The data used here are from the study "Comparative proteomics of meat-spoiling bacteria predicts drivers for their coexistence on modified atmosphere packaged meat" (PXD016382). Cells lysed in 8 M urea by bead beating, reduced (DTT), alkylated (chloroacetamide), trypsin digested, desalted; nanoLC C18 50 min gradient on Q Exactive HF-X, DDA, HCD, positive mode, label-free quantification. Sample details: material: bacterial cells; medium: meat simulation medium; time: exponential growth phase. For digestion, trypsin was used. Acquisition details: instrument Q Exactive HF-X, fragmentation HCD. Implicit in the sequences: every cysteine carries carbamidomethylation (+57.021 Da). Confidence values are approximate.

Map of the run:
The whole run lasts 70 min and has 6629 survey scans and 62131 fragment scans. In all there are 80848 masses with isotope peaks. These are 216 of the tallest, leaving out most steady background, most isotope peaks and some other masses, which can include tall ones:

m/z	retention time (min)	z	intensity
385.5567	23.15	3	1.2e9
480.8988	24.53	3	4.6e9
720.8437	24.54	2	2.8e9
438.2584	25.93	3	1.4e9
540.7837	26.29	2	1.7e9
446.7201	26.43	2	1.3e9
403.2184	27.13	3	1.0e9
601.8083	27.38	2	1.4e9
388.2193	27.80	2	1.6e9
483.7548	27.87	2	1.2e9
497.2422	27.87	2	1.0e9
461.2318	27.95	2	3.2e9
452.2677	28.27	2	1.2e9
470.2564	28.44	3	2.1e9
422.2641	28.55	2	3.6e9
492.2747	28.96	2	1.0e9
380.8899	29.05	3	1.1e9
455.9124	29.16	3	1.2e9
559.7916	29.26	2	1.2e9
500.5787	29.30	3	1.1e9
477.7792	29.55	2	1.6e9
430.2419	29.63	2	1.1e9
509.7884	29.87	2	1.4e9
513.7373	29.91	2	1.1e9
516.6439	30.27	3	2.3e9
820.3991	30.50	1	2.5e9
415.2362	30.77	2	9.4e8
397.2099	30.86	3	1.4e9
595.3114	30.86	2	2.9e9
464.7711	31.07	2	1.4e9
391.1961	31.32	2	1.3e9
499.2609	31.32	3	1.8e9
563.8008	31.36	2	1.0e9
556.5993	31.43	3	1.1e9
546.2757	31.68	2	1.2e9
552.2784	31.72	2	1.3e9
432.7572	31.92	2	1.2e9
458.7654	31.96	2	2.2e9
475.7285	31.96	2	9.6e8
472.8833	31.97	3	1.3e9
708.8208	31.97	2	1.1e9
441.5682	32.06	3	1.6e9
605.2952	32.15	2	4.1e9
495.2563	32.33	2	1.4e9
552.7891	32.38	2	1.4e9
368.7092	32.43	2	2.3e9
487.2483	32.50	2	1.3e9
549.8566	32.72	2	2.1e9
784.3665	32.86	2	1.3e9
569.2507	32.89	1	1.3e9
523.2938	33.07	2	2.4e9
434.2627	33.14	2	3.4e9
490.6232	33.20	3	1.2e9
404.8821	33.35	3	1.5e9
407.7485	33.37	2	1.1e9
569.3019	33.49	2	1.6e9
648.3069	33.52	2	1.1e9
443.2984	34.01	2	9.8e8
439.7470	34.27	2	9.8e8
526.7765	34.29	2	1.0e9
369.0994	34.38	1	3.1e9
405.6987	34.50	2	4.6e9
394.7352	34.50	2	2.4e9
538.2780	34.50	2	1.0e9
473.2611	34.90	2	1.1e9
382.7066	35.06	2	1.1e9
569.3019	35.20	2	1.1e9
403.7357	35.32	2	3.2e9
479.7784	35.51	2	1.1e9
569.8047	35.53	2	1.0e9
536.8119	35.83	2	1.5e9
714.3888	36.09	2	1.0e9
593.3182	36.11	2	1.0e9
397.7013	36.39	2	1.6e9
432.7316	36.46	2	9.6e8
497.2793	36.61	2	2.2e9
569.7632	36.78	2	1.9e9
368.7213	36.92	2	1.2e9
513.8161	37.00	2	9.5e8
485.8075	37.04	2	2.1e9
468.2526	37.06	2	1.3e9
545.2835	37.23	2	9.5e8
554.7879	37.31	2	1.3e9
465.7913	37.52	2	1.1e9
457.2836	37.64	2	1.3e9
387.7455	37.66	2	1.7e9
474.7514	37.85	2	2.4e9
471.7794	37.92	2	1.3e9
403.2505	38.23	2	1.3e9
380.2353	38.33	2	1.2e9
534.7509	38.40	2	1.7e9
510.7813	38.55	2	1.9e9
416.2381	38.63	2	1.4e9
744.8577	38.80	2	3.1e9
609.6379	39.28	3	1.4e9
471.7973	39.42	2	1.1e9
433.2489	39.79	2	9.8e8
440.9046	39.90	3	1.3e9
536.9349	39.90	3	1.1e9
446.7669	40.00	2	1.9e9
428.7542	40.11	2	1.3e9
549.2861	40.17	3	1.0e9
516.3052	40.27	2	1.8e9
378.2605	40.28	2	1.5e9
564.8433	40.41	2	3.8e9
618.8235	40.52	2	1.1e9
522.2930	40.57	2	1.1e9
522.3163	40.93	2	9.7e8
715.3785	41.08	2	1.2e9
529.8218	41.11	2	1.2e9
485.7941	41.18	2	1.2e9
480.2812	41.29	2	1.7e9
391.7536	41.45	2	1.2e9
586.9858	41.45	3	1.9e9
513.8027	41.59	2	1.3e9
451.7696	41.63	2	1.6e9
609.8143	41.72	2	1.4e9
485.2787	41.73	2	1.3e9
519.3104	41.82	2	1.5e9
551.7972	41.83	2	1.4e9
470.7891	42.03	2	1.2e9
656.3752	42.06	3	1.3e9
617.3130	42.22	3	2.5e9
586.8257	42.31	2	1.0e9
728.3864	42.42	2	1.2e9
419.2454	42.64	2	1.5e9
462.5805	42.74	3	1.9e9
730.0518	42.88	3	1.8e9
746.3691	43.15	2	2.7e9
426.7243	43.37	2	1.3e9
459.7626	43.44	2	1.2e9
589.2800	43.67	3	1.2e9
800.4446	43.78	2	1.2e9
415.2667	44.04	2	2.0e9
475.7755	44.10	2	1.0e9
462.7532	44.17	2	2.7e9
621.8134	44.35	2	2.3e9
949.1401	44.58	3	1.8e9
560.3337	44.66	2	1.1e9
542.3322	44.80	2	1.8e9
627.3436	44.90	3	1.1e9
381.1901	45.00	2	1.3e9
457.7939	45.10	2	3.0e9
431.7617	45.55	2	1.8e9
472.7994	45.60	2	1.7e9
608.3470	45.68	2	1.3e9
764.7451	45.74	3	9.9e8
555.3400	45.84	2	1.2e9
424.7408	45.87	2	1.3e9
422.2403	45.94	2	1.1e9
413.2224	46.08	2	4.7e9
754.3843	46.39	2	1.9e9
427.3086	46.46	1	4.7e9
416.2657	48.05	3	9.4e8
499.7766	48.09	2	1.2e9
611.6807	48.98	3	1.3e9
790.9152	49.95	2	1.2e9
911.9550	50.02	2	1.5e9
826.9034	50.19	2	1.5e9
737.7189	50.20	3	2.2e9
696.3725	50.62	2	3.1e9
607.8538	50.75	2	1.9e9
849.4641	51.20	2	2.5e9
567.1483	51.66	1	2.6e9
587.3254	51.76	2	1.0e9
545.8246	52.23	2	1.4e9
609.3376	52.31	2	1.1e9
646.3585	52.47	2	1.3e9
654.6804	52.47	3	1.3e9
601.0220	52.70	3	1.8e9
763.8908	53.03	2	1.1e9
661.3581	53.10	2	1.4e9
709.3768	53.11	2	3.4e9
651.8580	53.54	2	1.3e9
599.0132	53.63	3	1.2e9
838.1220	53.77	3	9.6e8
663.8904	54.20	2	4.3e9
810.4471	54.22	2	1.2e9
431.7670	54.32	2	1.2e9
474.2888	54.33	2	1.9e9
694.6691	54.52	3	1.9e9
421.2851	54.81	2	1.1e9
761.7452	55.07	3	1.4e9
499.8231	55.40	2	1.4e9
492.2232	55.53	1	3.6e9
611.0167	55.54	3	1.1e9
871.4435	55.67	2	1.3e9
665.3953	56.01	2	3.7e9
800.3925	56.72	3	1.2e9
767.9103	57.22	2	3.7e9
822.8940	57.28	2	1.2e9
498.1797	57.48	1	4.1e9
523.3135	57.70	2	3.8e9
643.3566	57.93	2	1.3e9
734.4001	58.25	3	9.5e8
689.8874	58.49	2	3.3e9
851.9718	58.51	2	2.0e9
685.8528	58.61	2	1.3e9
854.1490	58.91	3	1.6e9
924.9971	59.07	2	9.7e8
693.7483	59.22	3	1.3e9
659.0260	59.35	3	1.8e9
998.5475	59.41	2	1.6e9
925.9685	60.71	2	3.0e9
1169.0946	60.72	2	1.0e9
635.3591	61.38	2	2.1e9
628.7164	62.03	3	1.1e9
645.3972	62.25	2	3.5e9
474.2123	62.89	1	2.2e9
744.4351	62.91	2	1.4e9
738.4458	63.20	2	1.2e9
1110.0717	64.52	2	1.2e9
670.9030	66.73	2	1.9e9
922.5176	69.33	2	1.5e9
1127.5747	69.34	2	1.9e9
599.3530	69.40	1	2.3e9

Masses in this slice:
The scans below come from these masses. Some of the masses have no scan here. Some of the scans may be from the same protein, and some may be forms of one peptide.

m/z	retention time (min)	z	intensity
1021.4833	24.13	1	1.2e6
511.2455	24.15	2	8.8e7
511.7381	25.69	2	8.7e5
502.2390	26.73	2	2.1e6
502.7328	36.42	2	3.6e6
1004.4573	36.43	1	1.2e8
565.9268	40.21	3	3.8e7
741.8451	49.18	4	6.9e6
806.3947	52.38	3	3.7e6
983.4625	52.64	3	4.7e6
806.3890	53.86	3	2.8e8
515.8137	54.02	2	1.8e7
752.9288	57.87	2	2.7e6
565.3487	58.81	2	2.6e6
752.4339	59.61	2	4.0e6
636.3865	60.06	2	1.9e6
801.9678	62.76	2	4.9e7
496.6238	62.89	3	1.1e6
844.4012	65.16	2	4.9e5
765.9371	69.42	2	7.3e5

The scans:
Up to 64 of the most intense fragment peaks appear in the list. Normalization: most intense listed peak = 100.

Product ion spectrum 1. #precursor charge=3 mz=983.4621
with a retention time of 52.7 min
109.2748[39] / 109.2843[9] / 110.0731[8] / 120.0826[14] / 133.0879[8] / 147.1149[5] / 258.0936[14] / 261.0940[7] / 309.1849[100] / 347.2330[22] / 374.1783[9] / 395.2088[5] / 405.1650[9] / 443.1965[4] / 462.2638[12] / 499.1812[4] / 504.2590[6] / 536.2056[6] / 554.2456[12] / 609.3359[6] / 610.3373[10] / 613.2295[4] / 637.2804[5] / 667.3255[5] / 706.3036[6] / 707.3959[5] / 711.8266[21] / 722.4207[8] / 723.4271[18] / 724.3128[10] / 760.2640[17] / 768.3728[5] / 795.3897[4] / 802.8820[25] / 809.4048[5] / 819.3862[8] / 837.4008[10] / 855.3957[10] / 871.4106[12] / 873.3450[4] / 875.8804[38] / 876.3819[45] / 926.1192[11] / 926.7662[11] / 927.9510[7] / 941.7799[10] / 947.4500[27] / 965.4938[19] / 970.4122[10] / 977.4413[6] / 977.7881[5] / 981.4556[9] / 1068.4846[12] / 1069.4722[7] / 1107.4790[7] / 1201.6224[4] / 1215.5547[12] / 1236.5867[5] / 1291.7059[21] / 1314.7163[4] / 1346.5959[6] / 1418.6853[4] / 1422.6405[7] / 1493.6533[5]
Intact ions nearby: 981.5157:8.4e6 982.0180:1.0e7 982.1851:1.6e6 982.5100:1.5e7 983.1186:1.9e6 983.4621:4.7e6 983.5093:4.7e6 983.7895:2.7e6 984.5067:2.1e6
Peak labels:
  110.0731 immonium H
  120.0826 immonium F
  395.2088 y3
  554.2456 y9^2+
  711.8266 y12^2+
  768.3728 y13^2+
  802.8820 b14-H2O^2+
  855.3957 y7
  970.4122 y8
  977.4413 parent-NH3^3+
  1107.4790 y9
  1422.6405 y12
ID: QTGNEN(deam)MIILHCLPAFHDTETEYGR picked at isotope +1 (20%) or QTGN(deam)ENMIILHCLPAFHDTETEYGR picked at isotope +1 (20%) or Q(deam)TGNENMIILHCLPAFHDTETEYGR picked at isotope +1 (20%)

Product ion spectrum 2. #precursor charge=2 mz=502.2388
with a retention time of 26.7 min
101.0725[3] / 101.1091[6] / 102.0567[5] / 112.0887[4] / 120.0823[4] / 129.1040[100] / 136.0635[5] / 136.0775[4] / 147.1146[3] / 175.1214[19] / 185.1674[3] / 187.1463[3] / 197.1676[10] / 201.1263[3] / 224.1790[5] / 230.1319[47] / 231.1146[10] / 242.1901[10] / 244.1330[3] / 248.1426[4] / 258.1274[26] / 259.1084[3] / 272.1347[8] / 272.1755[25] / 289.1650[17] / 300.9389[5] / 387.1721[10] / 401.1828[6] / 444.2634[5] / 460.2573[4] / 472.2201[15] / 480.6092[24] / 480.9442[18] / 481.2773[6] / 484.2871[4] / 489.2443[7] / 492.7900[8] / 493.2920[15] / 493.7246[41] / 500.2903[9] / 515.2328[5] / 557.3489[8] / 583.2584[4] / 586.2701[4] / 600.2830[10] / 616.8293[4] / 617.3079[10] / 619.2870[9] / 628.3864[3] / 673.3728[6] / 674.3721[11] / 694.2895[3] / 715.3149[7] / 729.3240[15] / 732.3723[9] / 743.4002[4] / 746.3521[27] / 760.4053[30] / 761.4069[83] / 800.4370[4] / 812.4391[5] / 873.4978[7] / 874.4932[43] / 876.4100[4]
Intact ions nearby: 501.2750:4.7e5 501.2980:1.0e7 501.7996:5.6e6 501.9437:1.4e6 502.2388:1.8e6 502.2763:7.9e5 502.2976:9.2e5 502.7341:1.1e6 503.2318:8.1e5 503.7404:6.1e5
Peak labels: none made
ID: unknown

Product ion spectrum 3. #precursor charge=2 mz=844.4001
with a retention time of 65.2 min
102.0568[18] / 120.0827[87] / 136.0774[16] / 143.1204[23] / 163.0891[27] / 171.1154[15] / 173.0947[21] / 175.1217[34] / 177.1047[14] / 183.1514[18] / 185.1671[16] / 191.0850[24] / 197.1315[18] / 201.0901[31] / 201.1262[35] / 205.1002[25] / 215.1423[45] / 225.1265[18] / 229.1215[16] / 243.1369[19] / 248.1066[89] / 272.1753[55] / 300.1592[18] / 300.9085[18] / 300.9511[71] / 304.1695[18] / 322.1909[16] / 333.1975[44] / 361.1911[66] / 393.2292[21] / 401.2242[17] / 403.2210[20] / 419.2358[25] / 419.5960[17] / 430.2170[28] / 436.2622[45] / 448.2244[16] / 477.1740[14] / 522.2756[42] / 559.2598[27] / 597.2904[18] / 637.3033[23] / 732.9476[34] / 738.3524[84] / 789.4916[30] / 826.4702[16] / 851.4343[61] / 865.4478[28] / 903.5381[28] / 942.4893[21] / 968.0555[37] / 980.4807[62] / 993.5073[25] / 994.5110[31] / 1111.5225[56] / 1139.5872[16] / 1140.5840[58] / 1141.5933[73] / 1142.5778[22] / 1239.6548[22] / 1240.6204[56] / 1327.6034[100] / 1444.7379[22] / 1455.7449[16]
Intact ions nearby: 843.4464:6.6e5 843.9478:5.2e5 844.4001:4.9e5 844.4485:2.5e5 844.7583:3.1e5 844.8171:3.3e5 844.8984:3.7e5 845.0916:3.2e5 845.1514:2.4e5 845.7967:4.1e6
Peak labels:
  102.0568 immonium E
  120.0827 immonium F
  143.1204 int(GI-CO)
  163.0891 a1
  171.1154 int(GI)
  173.0947 int(EA-CO)
  175.1217 y1
  191.0850 b1
  197.1315 int(IT-H2O)
  201.0901 int(EA)
  201.1262 int(IS)
  215.1423 int(IT)
  225.1265 int(EI-H2O)
  243.1369 int(EI)
  248.1066 b2
  322.1909 y2
  333.1975 a3
  361.1911 b3
  393.2292 y3
  430.2170 b4-H2O
  448.2244 b4
  477.1740 int(SEME)
  522.2756 y4
  559.2598 b5-H2O
  637.3033 y5
  738.3524 y6
  851.4343 y7
  980.4807 y8
  1111.5225 y9
  1327.6034 y11
ID: (carb)-FGISEMEITDEAFR (90%)

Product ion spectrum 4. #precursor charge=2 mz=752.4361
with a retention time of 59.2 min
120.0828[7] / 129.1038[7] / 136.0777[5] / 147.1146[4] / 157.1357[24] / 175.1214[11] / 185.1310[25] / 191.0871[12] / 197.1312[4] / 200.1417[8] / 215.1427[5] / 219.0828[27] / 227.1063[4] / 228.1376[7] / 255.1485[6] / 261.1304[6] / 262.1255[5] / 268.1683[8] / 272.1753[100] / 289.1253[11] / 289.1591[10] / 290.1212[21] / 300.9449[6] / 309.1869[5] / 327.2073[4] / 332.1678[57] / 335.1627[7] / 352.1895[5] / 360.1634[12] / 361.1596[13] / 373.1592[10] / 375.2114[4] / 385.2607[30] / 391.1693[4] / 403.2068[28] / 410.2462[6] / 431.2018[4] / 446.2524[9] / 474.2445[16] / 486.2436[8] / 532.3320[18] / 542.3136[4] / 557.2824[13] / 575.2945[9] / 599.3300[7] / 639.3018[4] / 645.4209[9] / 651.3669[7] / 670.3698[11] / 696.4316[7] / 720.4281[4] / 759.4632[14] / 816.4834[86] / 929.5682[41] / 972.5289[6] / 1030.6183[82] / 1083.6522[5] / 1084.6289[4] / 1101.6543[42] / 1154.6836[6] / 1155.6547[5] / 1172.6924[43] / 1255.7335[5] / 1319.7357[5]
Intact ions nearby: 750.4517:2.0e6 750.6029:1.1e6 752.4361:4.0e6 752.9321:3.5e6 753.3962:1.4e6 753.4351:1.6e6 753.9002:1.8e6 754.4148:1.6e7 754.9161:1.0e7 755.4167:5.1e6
Peak labels:
  120.0828 immonium F
  157.1357 a2
  175.1214 y1
  185.1310 b2
  191.0871 int(M(ox)A-CO)
  197.1312 int(TL-H2O)
  200.1417 int(NL-CO)
  215.1427 int(TL)
  219.0828 int(M(ox)A)
  228.1376 int(NL)
  255.1485 y2-NH3
  261.1304 int(IM(ox))
  268.1683 b3-CH4SO
  272.1753 y2
  290.1212 int(M(ox)AA)
  332.1678 b3
  375.2114 a4
  385.2607 y3
  391.1693 int(M(ox)AAT)
  403.2068 b4
  410.2462 b5-CH4SO
  446.2524 a5
  474.2445 b5
  532.3320 y4
  557.2824 b6-H2O
  575.2945 b6
  645.4209 y5
  651.3669 y12-H2O^2+
  670.3698 b7-H2O
  720.4281 parent-CH4SO^2+
  759.4632 y6
  816.4834 y7
  929.5682 y8
  972.5289 b10
  1030.6183 y9
  1083.6522 y10-H2O
  1084.6289 y10-NH3
  1101.6543 y10
  1154.6836 y11-H2O
  1172.6924 y11
  1255.7335 y12-CH4SO
  1319.7357 y12
ID: AIM(ox)AATLGNLFIPR (90%)

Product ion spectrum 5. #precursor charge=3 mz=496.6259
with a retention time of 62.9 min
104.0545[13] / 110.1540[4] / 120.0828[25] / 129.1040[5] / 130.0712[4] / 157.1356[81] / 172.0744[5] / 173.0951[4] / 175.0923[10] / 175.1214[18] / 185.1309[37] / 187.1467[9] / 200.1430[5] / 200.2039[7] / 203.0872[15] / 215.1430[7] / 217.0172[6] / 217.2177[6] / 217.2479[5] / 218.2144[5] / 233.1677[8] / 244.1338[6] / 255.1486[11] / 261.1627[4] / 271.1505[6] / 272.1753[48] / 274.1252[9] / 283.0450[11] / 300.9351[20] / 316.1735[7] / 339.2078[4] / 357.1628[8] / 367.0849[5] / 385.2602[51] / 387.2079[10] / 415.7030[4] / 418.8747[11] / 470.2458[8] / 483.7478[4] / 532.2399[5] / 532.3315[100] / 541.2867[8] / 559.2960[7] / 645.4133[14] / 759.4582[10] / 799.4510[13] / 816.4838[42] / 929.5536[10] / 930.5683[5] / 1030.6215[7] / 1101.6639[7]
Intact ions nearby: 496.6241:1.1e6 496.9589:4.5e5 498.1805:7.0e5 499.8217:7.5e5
Against scan 4, the neutral mass is about 16.00 Da lighter. The peaks in common include scan 4's y2, y3, y4, y5, y6, y7, y9 and y10. Shifted by that mass: scan 4's b3 to 316.1735, b4 to 387.2079, b6 to 559.2960.
Peak labels:
  104.0545 immonium M
  120.0828 immonium F
  157.1356 a2
  172.0744 int(GN)
  173.0951 int(AT)
  175.0923 int(MA-CO)
  175.1214 y1
  185.1309 b2
  187.1467 int(TL-CO)
  203.0872 int(MA)
  215.1430 int(TL)
  233.1677 int(LF-CO)
  244.1338 int(AAT)
  255.1486 y2-NH3
  261.1627 int(LF)
  272.1753 y2
  274.1252 int(MAA)
  316.1735 b3
  385.2602 y3
  387.2079 b4
  532.3315 y4
  541.2867 b6-H2O
  559.2960 b6
  645.4133 y5
  759.4582 y6
  799.4510 y7-NH3
  816.4838 y7
  1030.6215 y9
  1101.6639 y10
ID: AIMAATLGNLFIPR (99%)

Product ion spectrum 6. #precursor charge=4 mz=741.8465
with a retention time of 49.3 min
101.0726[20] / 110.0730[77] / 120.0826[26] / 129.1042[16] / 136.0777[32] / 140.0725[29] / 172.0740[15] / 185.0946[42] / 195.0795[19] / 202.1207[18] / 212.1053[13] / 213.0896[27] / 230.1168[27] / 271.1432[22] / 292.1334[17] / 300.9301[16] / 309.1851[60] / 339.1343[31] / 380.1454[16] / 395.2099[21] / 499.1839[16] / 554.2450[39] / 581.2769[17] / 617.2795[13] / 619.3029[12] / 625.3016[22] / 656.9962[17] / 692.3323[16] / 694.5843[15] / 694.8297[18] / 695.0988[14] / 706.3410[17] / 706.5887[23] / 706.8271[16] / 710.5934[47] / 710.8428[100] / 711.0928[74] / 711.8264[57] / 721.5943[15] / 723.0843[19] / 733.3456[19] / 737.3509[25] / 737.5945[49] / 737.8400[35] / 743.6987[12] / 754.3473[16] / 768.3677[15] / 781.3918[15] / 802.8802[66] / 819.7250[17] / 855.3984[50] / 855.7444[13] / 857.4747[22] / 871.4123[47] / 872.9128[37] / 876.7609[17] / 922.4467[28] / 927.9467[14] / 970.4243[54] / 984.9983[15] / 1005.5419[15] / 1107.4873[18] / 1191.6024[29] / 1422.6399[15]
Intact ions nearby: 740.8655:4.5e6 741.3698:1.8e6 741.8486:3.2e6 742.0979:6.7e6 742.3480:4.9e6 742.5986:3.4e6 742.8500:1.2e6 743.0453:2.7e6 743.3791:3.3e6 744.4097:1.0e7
Peak labels:
  101.0726 a1
  110.0730 immonium H
  120.0826 immonium F
  136.0777 immonium Y
  202.1207 a2
  212.1053 b2-H2O
  213.0896 b2-NH3
  230.1168 b2
  395.2099 y3
  554.2450 y9^2+
  625.3016 y5
  711.8264 y12^2+
  737.3509 b19^3+
  754.3473 y6
  768.3677 y13^2+
  855.3984 y7
  970.4243 y8
  1107.4873 y9
  1422.6399 y12
ID: QTGNEN(deam)M(ox)IILHCLPAFHDTETEYGR picked at isotope +1 (45%) or QTGN(deam)ENM(ox)IILHCLPAFHDTETEYGR picked at isotope +1 (35%) or QTGNENM(ox)IILHCLPAFHDTETEYGR picked at isotope +2 (5%)

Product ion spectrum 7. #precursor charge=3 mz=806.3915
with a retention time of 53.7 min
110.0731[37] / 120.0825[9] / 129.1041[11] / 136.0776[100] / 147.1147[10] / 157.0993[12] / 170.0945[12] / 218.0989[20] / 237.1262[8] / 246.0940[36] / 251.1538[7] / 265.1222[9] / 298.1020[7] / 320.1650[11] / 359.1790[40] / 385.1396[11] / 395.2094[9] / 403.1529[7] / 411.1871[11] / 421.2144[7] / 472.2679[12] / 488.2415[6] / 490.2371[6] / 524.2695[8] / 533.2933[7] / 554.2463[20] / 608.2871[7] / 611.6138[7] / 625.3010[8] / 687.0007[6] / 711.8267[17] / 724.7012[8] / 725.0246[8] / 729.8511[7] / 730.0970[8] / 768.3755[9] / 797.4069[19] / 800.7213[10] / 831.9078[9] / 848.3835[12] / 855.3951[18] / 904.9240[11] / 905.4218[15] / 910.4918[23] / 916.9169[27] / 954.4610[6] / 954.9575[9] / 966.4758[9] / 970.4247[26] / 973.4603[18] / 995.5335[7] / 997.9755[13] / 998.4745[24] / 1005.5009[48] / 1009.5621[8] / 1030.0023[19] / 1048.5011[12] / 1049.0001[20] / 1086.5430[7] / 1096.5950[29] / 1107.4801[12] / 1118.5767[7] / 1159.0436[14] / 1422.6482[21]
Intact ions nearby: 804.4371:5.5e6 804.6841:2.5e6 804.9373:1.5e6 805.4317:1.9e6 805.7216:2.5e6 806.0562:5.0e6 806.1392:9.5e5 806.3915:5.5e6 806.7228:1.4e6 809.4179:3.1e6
Peak labels:
  110.0731 immonium H
  120.0825 immonium F
  136.0776 immonium Y
  218.0989 a2
  246.0940 b2
  251.1538 int(LH)
  298.1020 int(HC)
  359.1790 b3
  395.2094 y3
  411.1871 int(LHC)
  472.2679 b4
  524.2695 int(ILHC)
  554.2463 y9^2+
  625.3010 y5
  687.0007 y17^3+
  711.8267 y12^2+
  724.7012 y18^3+
  768.3755 y13^2+
  800.7213 parent-NH3^3+
  848.3835 y14^2+
  855.3951 y7
  916.9169 y15^2+
  970.4247 y8
  973.4603 y16^2+
  995.5335 b8
  1030.0023 y17^2+
  1086.5430 y18^2+
  1107.4801 y9
  1422.6482 y12
ID: NMIILHCLPAFHDTETEYGR (99%)

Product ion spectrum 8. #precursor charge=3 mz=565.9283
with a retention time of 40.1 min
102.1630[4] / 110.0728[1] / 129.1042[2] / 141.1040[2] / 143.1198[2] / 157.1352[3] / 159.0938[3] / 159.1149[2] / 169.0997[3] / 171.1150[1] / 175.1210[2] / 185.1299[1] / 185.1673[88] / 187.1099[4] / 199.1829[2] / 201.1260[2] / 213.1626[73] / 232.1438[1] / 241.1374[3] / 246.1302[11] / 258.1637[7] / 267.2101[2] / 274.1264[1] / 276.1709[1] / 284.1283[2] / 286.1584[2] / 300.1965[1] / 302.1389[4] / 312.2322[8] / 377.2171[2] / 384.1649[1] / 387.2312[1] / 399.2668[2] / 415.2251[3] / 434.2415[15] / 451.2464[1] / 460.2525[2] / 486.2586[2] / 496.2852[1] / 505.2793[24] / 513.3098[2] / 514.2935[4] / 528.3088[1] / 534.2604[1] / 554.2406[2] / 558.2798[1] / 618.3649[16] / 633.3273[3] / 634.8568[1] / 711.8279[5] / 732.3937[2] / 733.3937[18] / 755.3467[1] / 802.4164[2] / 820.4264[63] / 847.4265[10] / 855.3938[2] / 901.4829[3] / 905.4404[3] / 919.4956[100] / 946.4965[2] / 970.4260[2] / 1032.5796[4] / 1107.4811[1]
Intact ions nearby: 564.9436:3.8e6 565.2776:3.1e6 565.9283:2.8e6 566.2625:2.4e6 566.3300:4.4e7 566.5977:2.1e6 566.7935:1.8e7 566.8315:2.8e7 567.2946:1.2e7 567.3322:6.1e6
Compared with scan 7, the neutral mass is about 721.39 Da lighter. Recurring here: scan 7's y7, y8, y9, y9^2+ and y12^2+.
Peak labels:
  110.0728 immonium H
  175.1210 y1
  232.1438 y2
  246.1302 a2
  274.1264 b2
  554.2406 y9^2+
  711.8279 y12^2+
  855.3938 y7
  970.4260 y8
  1107.4811 y9
ID: CLPAFHDTETEYGR (70%)

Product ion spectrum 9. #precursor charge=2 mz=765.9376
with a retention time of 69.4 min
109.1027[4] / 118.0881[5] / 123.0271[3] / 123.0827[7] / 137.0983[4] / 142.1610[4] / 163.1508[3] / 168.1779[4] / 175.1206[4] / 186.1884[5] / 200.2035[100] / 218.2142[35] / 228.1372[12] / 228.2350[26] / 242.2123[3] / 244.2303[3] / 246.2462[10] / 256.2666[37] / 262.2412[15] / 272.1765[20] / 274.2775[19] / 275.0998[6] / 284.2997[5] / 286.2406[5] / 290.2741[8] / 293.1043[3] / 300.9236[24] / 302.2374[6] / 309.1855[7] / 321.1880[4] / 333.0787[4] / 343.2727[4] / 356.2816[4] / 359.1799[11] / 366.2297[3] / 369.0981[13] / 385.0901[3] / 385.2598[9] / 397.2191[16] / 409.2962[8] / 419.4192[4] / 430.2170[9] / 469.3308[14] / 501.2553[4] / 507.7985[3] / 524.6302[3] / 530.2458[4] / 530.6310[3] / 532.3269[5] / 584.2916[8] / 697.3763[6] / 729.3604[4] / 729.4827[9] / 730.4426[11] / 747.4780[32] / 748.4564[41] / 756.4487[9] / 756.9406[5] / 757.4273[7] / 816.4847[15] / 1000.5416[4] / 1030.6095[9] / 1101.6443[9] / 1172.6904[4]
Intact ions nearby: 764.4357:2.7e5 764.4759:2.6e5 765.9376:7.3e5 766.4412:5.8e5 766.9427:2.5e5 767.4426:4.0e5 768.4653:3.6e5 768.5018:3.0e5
Compared with scan 5, the neutral mass is about 43.00 Da heavier. Recurring here: that scan's y1, y2, y3, y4, y7, y9 and y10. Moved by the same mass: that scan's b2 to 228.1372, b3 to 359.1799, b4 to 430.2170.
Peak labels:
  175.1206 y1
  228.1372 b2
  272.1765 y2
  359.1799 b3
  385.2598 y3
  430.2170 b4
  501.2553 b5
  532.3269 y4
  584.2916 b6-H2O
  697.3763 b7-H2O
  756.9406 parent-H2O^2+
  757.4273 parent-NH3^2+
  816.4847 y7
  1030.6095 y9
  1101.6443 y10
  1172.6904 y11
ID: (carb)-AIMAATLGNLFIPR (85%)

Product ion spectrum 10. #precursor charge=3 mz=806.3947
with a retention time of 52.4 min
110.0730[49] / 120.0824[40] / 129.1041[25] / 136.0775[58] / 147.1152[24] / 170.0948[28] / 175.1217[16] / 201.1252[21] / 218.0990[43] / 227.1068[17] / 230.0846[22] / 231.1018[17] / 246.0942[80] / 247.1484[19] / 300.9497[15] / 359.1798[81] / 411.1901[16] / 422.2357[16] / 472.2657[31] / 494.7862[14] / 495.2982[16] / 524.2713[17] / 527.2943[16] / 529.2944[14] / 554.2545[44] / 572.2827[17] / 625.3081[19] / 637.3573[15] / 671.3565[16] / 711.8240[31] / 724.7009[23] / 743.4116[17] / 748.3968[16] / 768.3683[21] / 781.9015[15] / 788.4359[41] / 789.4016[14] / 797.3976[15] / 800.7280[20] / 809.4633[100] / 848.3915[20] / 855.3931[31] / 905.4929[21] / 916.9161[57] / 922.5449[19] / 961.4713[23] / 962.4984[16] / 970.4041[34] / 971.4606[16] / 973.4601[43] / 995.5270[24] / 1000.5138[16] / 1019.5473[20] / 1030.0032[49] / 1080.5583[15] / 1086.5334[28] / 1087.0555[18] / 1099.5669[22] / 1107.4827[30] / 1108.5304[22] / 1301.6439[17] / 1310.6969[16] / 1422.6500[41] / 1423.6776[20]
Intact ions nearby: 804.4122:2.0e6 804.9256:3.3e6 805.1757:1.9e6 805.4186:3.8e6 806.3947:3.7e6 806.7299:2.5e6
The same precursor as scan 7. The peaks in common include that scan's y12^2+, y13^2+, y14^2+, y15^2+, y16^2+, y17^2+, y18^2+ and y18^3+.
Peak labels:
  110.0730 immonium H
  120.0824 immonium F
  136.0775 immonium Y
  175.1217 y1
  218.0990 a2
  231.1018 int(TE)
  246.0942 b2
  359.1798 b3
  472.2657 b4
  524.2713 int(ILHC)
  554.2545 y9^2+
  625.3081 y5
  711.8240 y12^2+
  724.7009 y18^3+
  768.3683 y13^2+
  781.9015 b13^2+
  800.7280 parent-NH3^3+
  848.3915 y14^2+
  855.3931 y7
  916.9161 y15^2+
  973.4601 y16^2+
  995.5270 b8
  1030.0032 y17^2+
  1086.5334 y18^2+
  1107.4827 y9
  1310.6969 b11
  1422.6500 y12
ID: NMIILHCLPAFHDTETEYGR (99%)

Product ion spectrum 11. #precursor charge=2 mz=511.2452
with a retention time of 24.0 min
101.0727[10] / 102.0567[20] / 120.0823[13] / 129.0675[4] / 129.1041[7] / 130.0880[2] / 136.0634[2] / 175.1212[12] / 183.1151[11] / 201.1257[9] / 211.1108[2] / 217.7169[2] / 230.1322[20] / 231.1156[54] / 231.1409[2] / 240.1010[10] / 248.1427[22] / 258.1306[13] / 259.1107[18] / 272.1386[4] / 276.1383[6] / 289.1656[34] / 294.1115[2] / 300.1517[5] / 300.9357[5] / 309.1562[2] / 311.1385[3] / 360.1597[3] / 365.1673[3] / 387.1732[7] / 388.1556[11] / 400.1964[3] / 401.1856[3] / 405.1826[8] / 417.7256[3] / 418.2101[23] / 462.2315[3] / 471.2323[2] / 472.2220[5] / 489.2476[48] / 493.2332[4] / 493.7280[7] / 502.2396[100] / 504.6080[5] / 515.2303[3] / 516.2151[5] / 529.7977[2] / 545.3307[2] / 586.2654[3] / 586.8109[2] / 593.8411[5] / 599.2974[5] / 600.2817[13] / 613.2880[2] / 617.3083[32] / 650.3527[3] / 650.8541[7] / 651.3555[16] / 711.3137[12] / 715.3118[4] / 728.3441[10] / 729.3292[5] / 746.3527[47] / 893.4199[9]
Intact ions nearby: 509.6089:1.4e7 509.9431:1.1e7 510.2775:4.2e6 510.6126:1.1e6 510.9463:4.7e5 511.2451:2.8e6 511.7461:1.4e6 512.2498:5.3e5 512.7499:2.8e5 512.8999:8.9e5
Peak labels:
  101.0727 a1
  102.0567 immonium E
  120.0823 immonium F
  175.1212 y1
  248.1427 a2
  258.1306 b2-H2O
  259.1107 b2-NH3
  272.1386 y2-NH3
  276.1383 b2
  289.1656 y2
  300.1517 y5-H2O^2+
  309.1562 y5^2+
  365.1673 y6-NH3^2+
  387.1732 b3-H2O
  388.1556 b3-NH3
  400.1964 y3-H2O
  401.1856 y3-NH3
  405.1826 b3
  418.2101 y3
  471.2323 y4-H2O
  472.2220 y4-NH3
  489.2476 y4
  502.2396 parent-H2O^2+
  515.2303 b4-H2O
  516.2151 b4-NH3
  586.2654 b5-H2O
  599.2974 y5-H2O
  600.2817 y5-NH3
  617.3083 y5
  715.3118 b6-H2O
  728.3441 y6-H2O
  729.3292 y6-NH3
  746.3527 y6
  893.4199 y7
ID: QFEQAENR (99%)

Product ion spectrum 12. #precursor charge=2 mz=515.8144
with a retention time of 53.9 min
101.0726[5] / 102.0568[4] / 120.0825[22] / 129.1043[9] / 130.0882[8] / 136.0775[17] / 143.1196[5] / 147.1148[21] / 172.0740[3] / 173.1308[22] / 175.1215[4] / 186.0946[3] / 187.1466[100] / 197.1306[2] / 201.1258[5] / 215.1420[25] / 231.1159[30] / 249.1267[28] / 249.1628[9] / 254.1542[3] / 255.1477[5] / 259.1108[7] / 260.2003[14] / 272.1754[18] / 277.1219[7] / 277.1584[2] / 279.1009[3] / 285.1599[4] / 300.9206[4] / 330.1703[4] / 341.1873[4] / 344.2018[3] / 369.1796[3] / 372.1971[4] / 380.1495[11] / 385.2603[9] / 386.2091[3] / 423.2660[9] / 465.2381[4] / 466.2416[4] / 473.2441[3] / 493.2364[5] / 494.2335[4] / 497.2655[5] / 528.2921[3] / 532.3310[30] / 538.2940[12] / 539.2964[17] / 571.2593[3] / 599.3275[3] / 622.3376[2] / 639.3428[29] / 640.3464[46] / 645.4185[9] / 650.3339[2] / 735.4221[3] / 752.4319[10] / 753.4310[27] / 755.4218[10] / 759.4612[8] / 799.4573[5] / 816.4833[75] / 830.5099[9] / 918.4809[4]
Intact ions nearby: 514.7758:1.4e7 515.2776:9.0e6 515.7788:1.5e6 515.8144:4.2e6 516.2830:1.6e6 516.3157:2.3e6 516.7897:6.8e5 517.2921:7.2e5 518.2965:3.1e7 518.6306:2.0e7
Relative to scan 5, this peptide measures about 457.24 Da lighter. Shared peaks include that scan's y1, y2, y3, y4, y5, y6 and y7.
Peak labels:
  120.0825 immonium F
  172.0740 int(GN)
  175.1215 y1
  187.1466 a2
  197.1306 b2-H2O
  215.1420 b2
  254.1542 b3-H2O
  255.1477 y2-NH3
  272.1754 y2
  285.1599 int(LGN)
  369.1796 b4-NH3
  385.2603 y3
  386.2091 b4
  532.3310 y4
  645.4185 y5
  759.4612 y6
  799.4573 y7-NH3
  816.4833 y7
ID: TLGNLFIPR (99%)

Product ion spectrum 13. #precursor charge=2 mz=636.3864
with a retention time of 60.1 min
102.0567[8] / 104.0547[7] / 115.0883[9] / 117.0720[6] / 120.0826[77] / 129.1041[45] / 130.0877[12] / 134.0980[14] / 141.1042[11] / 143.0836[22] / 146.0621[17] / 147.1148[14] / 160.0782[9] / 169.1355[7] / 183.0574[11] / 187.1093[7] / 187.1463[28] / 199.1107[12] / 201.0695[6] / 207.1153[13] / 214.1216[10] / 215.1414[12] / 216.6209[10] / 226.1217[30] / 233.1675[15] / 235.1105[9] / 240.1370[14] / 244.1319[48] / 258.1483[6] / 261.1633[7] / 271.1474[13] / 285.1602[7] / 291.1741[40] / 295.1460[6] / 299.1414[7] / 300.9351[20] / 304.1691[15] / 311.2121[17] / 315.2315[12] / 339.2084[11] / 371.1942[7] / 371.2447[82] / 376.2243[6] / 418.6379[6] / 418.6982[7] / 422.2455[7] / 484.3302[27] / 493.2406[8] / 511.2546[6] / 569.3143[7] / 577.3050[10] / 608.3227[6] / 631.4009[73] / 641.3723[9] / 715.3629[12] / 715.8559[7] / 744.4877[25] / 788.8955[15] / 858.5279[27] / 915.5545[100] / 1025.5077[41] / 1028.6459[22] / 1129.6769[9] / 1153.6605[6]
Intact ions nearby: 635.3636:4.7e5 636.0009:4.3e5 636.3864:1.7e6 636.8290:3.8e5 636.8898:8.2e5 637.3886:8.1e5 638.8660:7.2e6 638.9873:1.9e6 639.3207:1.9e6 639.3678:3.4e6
Peak labels:
  115.0883 a2
  120.0826 immonium F
  143.0836 b2
  187.1463 int(TL-CO)
  215.1414 int(TL)
  226.1217 b3-H2O
  233.1675 int(LF-CO)
  244.1319 b3
  261.1633 int(LF)
  285.1602 int(LGN)
  339.2084 b4-H2O
  371.2447 y3
  484.3302 y4
  511.2546 b6-NH3
  631.4009 y5
  641.3723 b7
  744.4877 y6
  858.5279 y7
  915.5545 y8
  1028.6459 y9
  1129.6769 y10
ID: AATLGNLFIPRV (99%)

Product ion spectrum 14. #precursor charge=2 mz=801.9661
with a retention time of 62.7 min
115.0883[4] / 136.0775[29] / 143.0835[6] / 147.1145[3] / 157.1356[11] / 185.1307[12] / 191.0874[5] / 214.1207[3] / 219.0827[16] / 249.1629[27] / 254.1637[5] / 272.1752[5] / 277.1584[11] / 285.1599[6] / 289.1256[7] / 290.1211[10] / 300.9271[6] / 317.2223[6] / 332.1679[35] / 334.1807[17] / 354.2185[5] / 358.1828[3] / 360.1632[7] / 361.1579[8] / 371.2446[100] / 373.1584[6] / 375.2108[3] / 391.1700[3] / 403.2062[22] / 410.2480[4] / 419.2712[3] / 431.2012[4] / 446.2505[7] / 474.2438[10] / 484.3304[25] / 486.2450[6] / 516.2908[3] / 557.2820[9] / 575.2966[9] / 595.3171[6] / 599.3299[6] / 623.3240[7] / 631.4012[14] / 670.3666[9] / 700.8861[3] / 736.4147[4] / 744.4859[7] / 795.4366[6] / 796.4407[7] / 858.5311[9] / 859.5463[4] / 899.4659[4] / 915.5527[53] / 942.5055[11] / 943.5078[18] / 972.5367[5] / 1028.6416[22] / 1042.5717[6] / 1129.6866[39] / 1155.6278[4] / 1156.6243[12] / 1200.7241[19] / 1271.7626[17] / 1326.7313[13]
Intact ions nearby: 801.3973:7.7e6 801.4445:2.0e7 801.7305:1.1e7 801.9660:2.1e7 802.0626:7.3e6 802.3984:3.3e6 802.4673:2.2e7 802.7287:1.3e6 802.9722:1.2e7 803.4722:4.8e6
Relative to scan 4, this peptide measures about 99.06 Da heavier. Shared peaks include scan 4's b2, b3, b4, b5, b6 and b10. Shifted by that mass: that scan's y2 to 371.2446 (y3 here), y3 to 484.3304 (y4 here), y4 to 631.4012 (y5 here), y5 to 744.4859 (y6 here), y6 to 858.5311 (y7 here).
Peak labels:
  115.0883 int(AA-CO)
  143.0835 int(AA)
  157.1356 a2
  185.1307 b2
  191.0874 int(M(ox)A-CO)
  219.0827 int(M(ox)A)
  254.1637 int(PR)
  285.1599 int(LGN)
  290.1211 int(M(ox)AA)
  332.1679 b3
  354.2185 y3-NH3
  371.2446 y3
  375.2108 a4
  391.1700 int(M(ox)AAT)
  403.2062 b4
  410.2480 b5-CH4SO
  446.2505 a5
  474.2438 b5
  484.3304 y4
  557.2820 b6-H2O
  575.2966 b6
  631.4012 y5
  670.3666 b7-H2O
  744.4859 y6
  858.5311 y7
  915.5527 y8
  972.5367 b10
  1028.6416 y9
  1129.6866 y10
  1200.7241 y11
  1271.7626 y12
ID: AIM(ox)AATLGNLFIPRV (99%)
Probably mixed in: YLGLNVFTVYDGIK [z=2] - y1 147.1145, b2 277.1584, y3 317.2223, b3 334.1807, y5 595.3171, y7 795.4366, y8 942.5055

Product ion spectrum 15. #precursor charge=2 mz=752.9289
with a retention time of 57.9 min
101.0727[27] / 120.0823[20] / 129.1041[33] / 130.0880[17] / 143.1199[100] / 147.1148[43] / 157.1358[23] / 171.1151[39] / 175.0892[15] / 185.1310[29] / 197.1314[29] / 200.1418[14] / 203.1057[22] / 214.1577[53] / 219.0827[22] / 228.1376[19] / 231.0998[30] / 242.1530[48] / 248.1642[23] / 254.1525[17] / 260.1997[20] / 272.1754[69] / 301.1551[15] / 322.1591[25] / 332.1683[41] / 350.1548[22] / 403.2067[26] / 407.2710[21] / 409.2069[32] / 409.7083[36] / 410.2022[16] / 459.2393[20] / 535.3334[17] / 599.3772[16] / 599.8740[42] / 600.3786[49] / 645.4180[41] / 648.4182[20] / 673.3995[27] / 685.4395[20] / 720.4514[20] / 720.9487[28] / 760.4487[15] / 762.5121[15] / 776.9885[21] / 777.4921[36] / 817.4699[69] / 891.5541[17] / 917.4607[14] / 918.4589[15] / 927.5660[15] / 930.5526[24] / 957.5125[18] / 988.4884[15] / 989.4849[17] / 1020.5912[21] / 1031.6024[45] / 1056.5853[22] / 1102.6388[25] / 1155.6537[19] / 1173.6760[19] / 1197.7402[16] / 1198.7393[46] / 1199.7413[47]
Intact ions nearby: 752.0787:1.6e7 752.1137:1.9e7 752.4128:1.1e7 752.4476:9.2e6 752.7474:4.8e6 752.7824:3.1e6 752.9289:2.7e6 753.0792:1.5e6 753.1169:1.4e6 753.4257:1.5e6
Relative to scan 4, this peptide measures about 0.99 Da heavier. The peaks in common include that scan's b2, b3, b4, y2 and y5. Shifted by that mass: that scan's y6 to 760.4487, y7 to 817.4699, y8 to 930.5526, y9 to 1031.6024, y10 to 1102.6388.
Peak labels:
  120.0823 immonium F
  157.1358 a2
  185.1310 b2
  272.1754 y2
  332.1683 b3
  403.2067 b4
  645.4180 y5
  760.4487 y6
  817.4699 y7
  930.5526 y8
  1031.6024 y9
  1056.5853 b11-CH4SO
  1102.6388 y10
  1173.6760 y11
ID: AIM(ox)AATLGN(deam)LFIPR (99%)

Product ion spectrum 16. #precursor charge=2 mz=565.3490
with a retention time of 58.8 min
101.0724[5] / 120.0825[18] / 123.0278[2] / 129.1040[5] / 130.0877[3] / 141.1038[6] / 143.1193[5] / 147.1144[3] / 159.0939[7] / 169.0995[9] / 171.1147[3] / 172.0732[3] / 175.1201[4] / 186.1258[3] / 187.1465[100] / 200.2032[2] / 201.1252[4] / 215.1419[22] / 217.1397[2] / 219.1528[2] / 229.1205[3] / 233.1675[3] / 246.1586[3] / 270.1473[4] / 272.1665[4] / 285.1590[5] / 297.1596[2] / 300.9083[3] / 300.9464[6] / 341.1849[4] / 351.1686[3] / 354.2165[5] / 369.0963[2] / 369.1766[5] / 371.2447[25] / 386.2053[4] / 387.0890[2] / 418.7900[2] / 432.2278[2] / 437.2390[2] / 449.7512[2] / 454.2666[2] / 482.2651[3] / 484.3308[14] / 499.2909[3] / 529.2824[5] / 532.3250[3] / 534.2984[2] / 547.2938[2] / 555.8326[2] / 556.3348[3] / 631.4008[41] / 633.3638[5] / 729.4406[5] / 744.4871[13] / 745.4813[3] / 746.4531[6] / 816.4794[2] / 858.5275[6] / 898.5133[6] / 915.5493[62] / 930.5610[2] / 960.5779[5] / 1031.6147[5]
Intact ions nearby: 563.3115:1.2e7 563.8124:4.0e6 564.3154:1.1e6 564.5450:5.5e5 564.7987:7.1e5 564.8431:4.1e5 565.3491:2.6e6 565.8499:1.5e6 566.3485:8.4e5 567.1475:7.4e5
Against scan 12, this peptide measures about 99.07 Da heavier. The peaks in common include scan 12's b2 and b4. Moved by the same mass: scan 12's y2 to 371.2447 (y3 here), y3 to 484.3308 (y4 here), y4 to 631.4008 (y5 here), y5 to 744.4871 (y6 here), y6 to 858.5275 (y7 here).
Peak labels:
  120.0825 immonium F
  143.1193 int(LG-CO)
  171.1147 int(LG)
  172.0732 int(GN)
  187.1465 a2
  215.1419 b2
  272.1665 b3
  285.1590 int(LGN)
  354.2165 y3-NH3
  369.1766 b4-NH3
  371.2447 y3
  386.2053 b4
  432.2278 int(GNLF)
  482.2651 b5-NH3
  484.3308 y4
  499.2909 b5
  556.3348 parent-H2O^2+
  631.4008 y5
  744.4871 y6
  858.5275 y7
  915.5493 y8
ID: TLGNLFIPRV (99%)

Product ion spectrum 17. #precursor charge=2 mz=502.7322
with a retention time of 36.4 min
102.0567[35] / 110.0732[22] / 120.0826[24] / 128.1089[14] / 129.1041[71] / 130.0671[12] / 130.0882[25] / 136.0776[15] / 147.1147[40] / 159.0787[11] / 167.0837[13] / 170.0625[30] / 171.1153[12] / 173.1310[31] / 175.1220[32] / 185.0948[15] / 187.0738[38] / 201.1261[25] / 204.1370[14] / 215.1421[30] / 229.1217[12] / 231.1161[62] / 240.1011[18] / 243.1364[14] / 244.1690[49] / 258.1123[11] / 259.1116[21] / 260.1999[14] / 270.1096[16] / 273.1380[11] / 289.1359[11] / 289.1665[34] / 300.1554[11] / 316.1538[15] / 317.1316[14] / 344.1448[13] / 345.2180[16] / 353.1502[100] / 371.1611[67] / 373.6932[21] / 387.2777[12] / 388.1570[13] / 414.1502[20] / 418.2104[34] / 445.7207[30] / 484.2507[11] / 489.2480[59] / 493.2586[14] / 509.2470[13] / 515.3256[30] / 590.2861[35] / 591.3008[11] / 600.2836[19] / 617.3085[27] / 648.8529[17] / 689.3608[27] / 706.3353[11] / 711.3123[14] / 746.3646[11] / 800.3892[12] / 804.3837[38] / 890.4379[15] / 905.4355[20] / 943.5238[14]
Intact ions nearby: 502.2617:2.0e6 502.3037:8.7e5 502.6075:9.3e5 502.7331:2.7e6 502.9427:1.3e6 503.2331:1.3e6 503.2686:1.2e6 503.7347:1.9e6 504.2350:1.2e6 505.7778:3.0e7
Relative to scan 11, the neutral mass is about 17.03 Da lighter. Shared peaks include that scan's y1, y2, y3, y4 and y5. Moved by the same mass: that scan's b2 to 259.1116, b3 to 388.1570.
Peak labels:
  102.0567 immonium E
  120.0826 immonium F
  175.1220 y1
  231.1161 a2
  259.1116 b2
  289.1665 y2
  300.1554 y5-H2O^2+
  388.1570 b3
  418.2104 y3
  489.2480 y4
  600.2836 y5-NH3
  617.3085 y5
ID: (pyro)-QFEQAENR (99%)

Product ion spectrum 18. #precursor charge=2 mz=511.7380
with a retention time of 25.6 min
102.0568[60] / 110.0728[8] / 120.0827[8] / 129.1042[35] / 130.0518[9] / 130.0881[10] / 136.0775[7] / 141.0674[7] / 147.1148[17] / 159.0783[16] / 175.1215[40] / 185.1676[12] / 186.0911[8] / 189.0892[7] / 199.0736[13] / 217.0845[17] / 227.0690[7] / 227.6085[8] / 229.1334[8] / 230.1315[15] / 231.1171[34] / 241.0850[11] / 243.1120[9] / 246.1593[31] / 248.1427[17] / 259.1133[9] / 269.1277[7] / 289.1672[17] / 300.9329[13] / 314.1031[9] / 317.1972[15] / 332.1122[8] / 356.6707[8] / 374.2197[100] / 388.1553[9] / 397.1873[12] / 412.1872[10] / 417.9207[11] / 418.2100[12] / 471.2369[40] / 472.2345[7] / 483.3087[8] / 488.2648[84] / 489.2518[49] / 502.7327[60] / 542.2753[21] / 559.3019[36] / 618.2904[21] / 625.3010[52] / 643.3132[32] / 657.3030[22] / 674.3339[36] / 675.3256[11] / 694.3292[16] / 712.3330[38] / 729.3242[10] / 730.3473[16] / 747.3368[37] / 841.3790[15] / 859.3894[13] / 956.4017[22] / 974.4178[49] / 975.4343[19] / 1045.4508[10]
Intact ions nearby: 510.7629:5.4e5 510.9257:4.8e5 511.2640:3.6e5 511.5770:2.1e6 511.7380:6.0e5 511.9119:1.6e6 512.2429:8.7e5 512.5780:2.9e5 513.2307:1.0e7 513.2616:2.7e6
Relative to scan 11, this peptide measures about 0.99 Da heavier. Recurring here: scan 11's y1, y2, y3 and y4. Moved by the same mass: that scan's y5 to 618.2904, y6 to 747.3368.
Peak labels:
  102.0568 immonium E
  120.0827 immonium F
  175.1215 y1
  248.1427 a2
  259.1133 b2-NH3
  289.1672 y2
  388.1553 b3-NH3
  418.2100 y3
  471.2369 y4-H2O
  489.2518 y4
  502.7327 parent-H2O^2+
  618.2904 y5
  729.3242 y6-H2O
  747.3368 y6
ID: QFEQ(deam)AENR (99%)

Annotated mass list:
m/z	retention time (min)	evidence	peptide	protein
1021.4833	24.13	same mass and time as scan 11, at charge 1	QFEQAENR	argF
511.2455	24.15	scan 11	QFEQAENR	argF
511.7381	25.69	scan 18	QFEQ(deam)AENR	argF
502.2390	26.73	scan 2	unlabelled	-
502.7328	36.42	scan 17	(pyro)-QFEQAENR	argF
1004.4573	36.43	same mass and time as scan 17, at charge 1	(pyro)-QFEQAENR	argF
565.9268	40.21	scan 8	CLPAFHDTETEYGR (uncertain)	argF, if the peptide is right
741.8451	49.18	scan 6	QTGNEN(deam)M(ox)IILHCLPAFHDTETEYGR picked at isotope +1 (uncertain)	argF
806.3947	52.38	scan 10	NMIILHCLPAFHDTETEYGR	argF
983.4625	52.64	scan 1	QTGNEN(deam)MIILHCLPAFHDTETEYGR picked at isotope +1 (only a guess)	argF, if the peptide is right
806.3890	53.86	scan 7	NMIILHCLPAFHDTETEYGR	argF
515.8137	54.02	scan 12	TLGNLFIPR	argF
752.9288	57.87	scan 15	AIM(ox)AATLGN(deam)LFIPR	argF
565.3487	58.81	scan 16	TLGNLFIPRV	argF
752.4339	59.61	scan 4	AIM(ox)AATLGNLFIPR	argF
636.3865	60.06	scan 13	AATLGNLFIPRV	argF
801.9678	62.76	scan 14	AIM(ox)AATLGNLFIPRV	argF
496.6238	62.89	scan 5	AIMAATLGNLFIPR	argF
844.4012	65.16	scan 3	(carb)-FGISEMEITDEAFR	argF
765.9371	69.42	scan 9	(carb)-AIMAATLGNLFIPR	argF

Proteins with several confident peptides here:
- Scans 3, 4, 5, 6, 7, 9, 10, 11, 12, 13, 14, 15, 16, 17 and 18: 9 peptides of Ornithine carbamoyltransferase (argF, A0AAW9K323). These scans cover residues 262-286, 292-305, 311-318 and 324-338 of its 338 residues. Scans 1 and 8 may belong here too.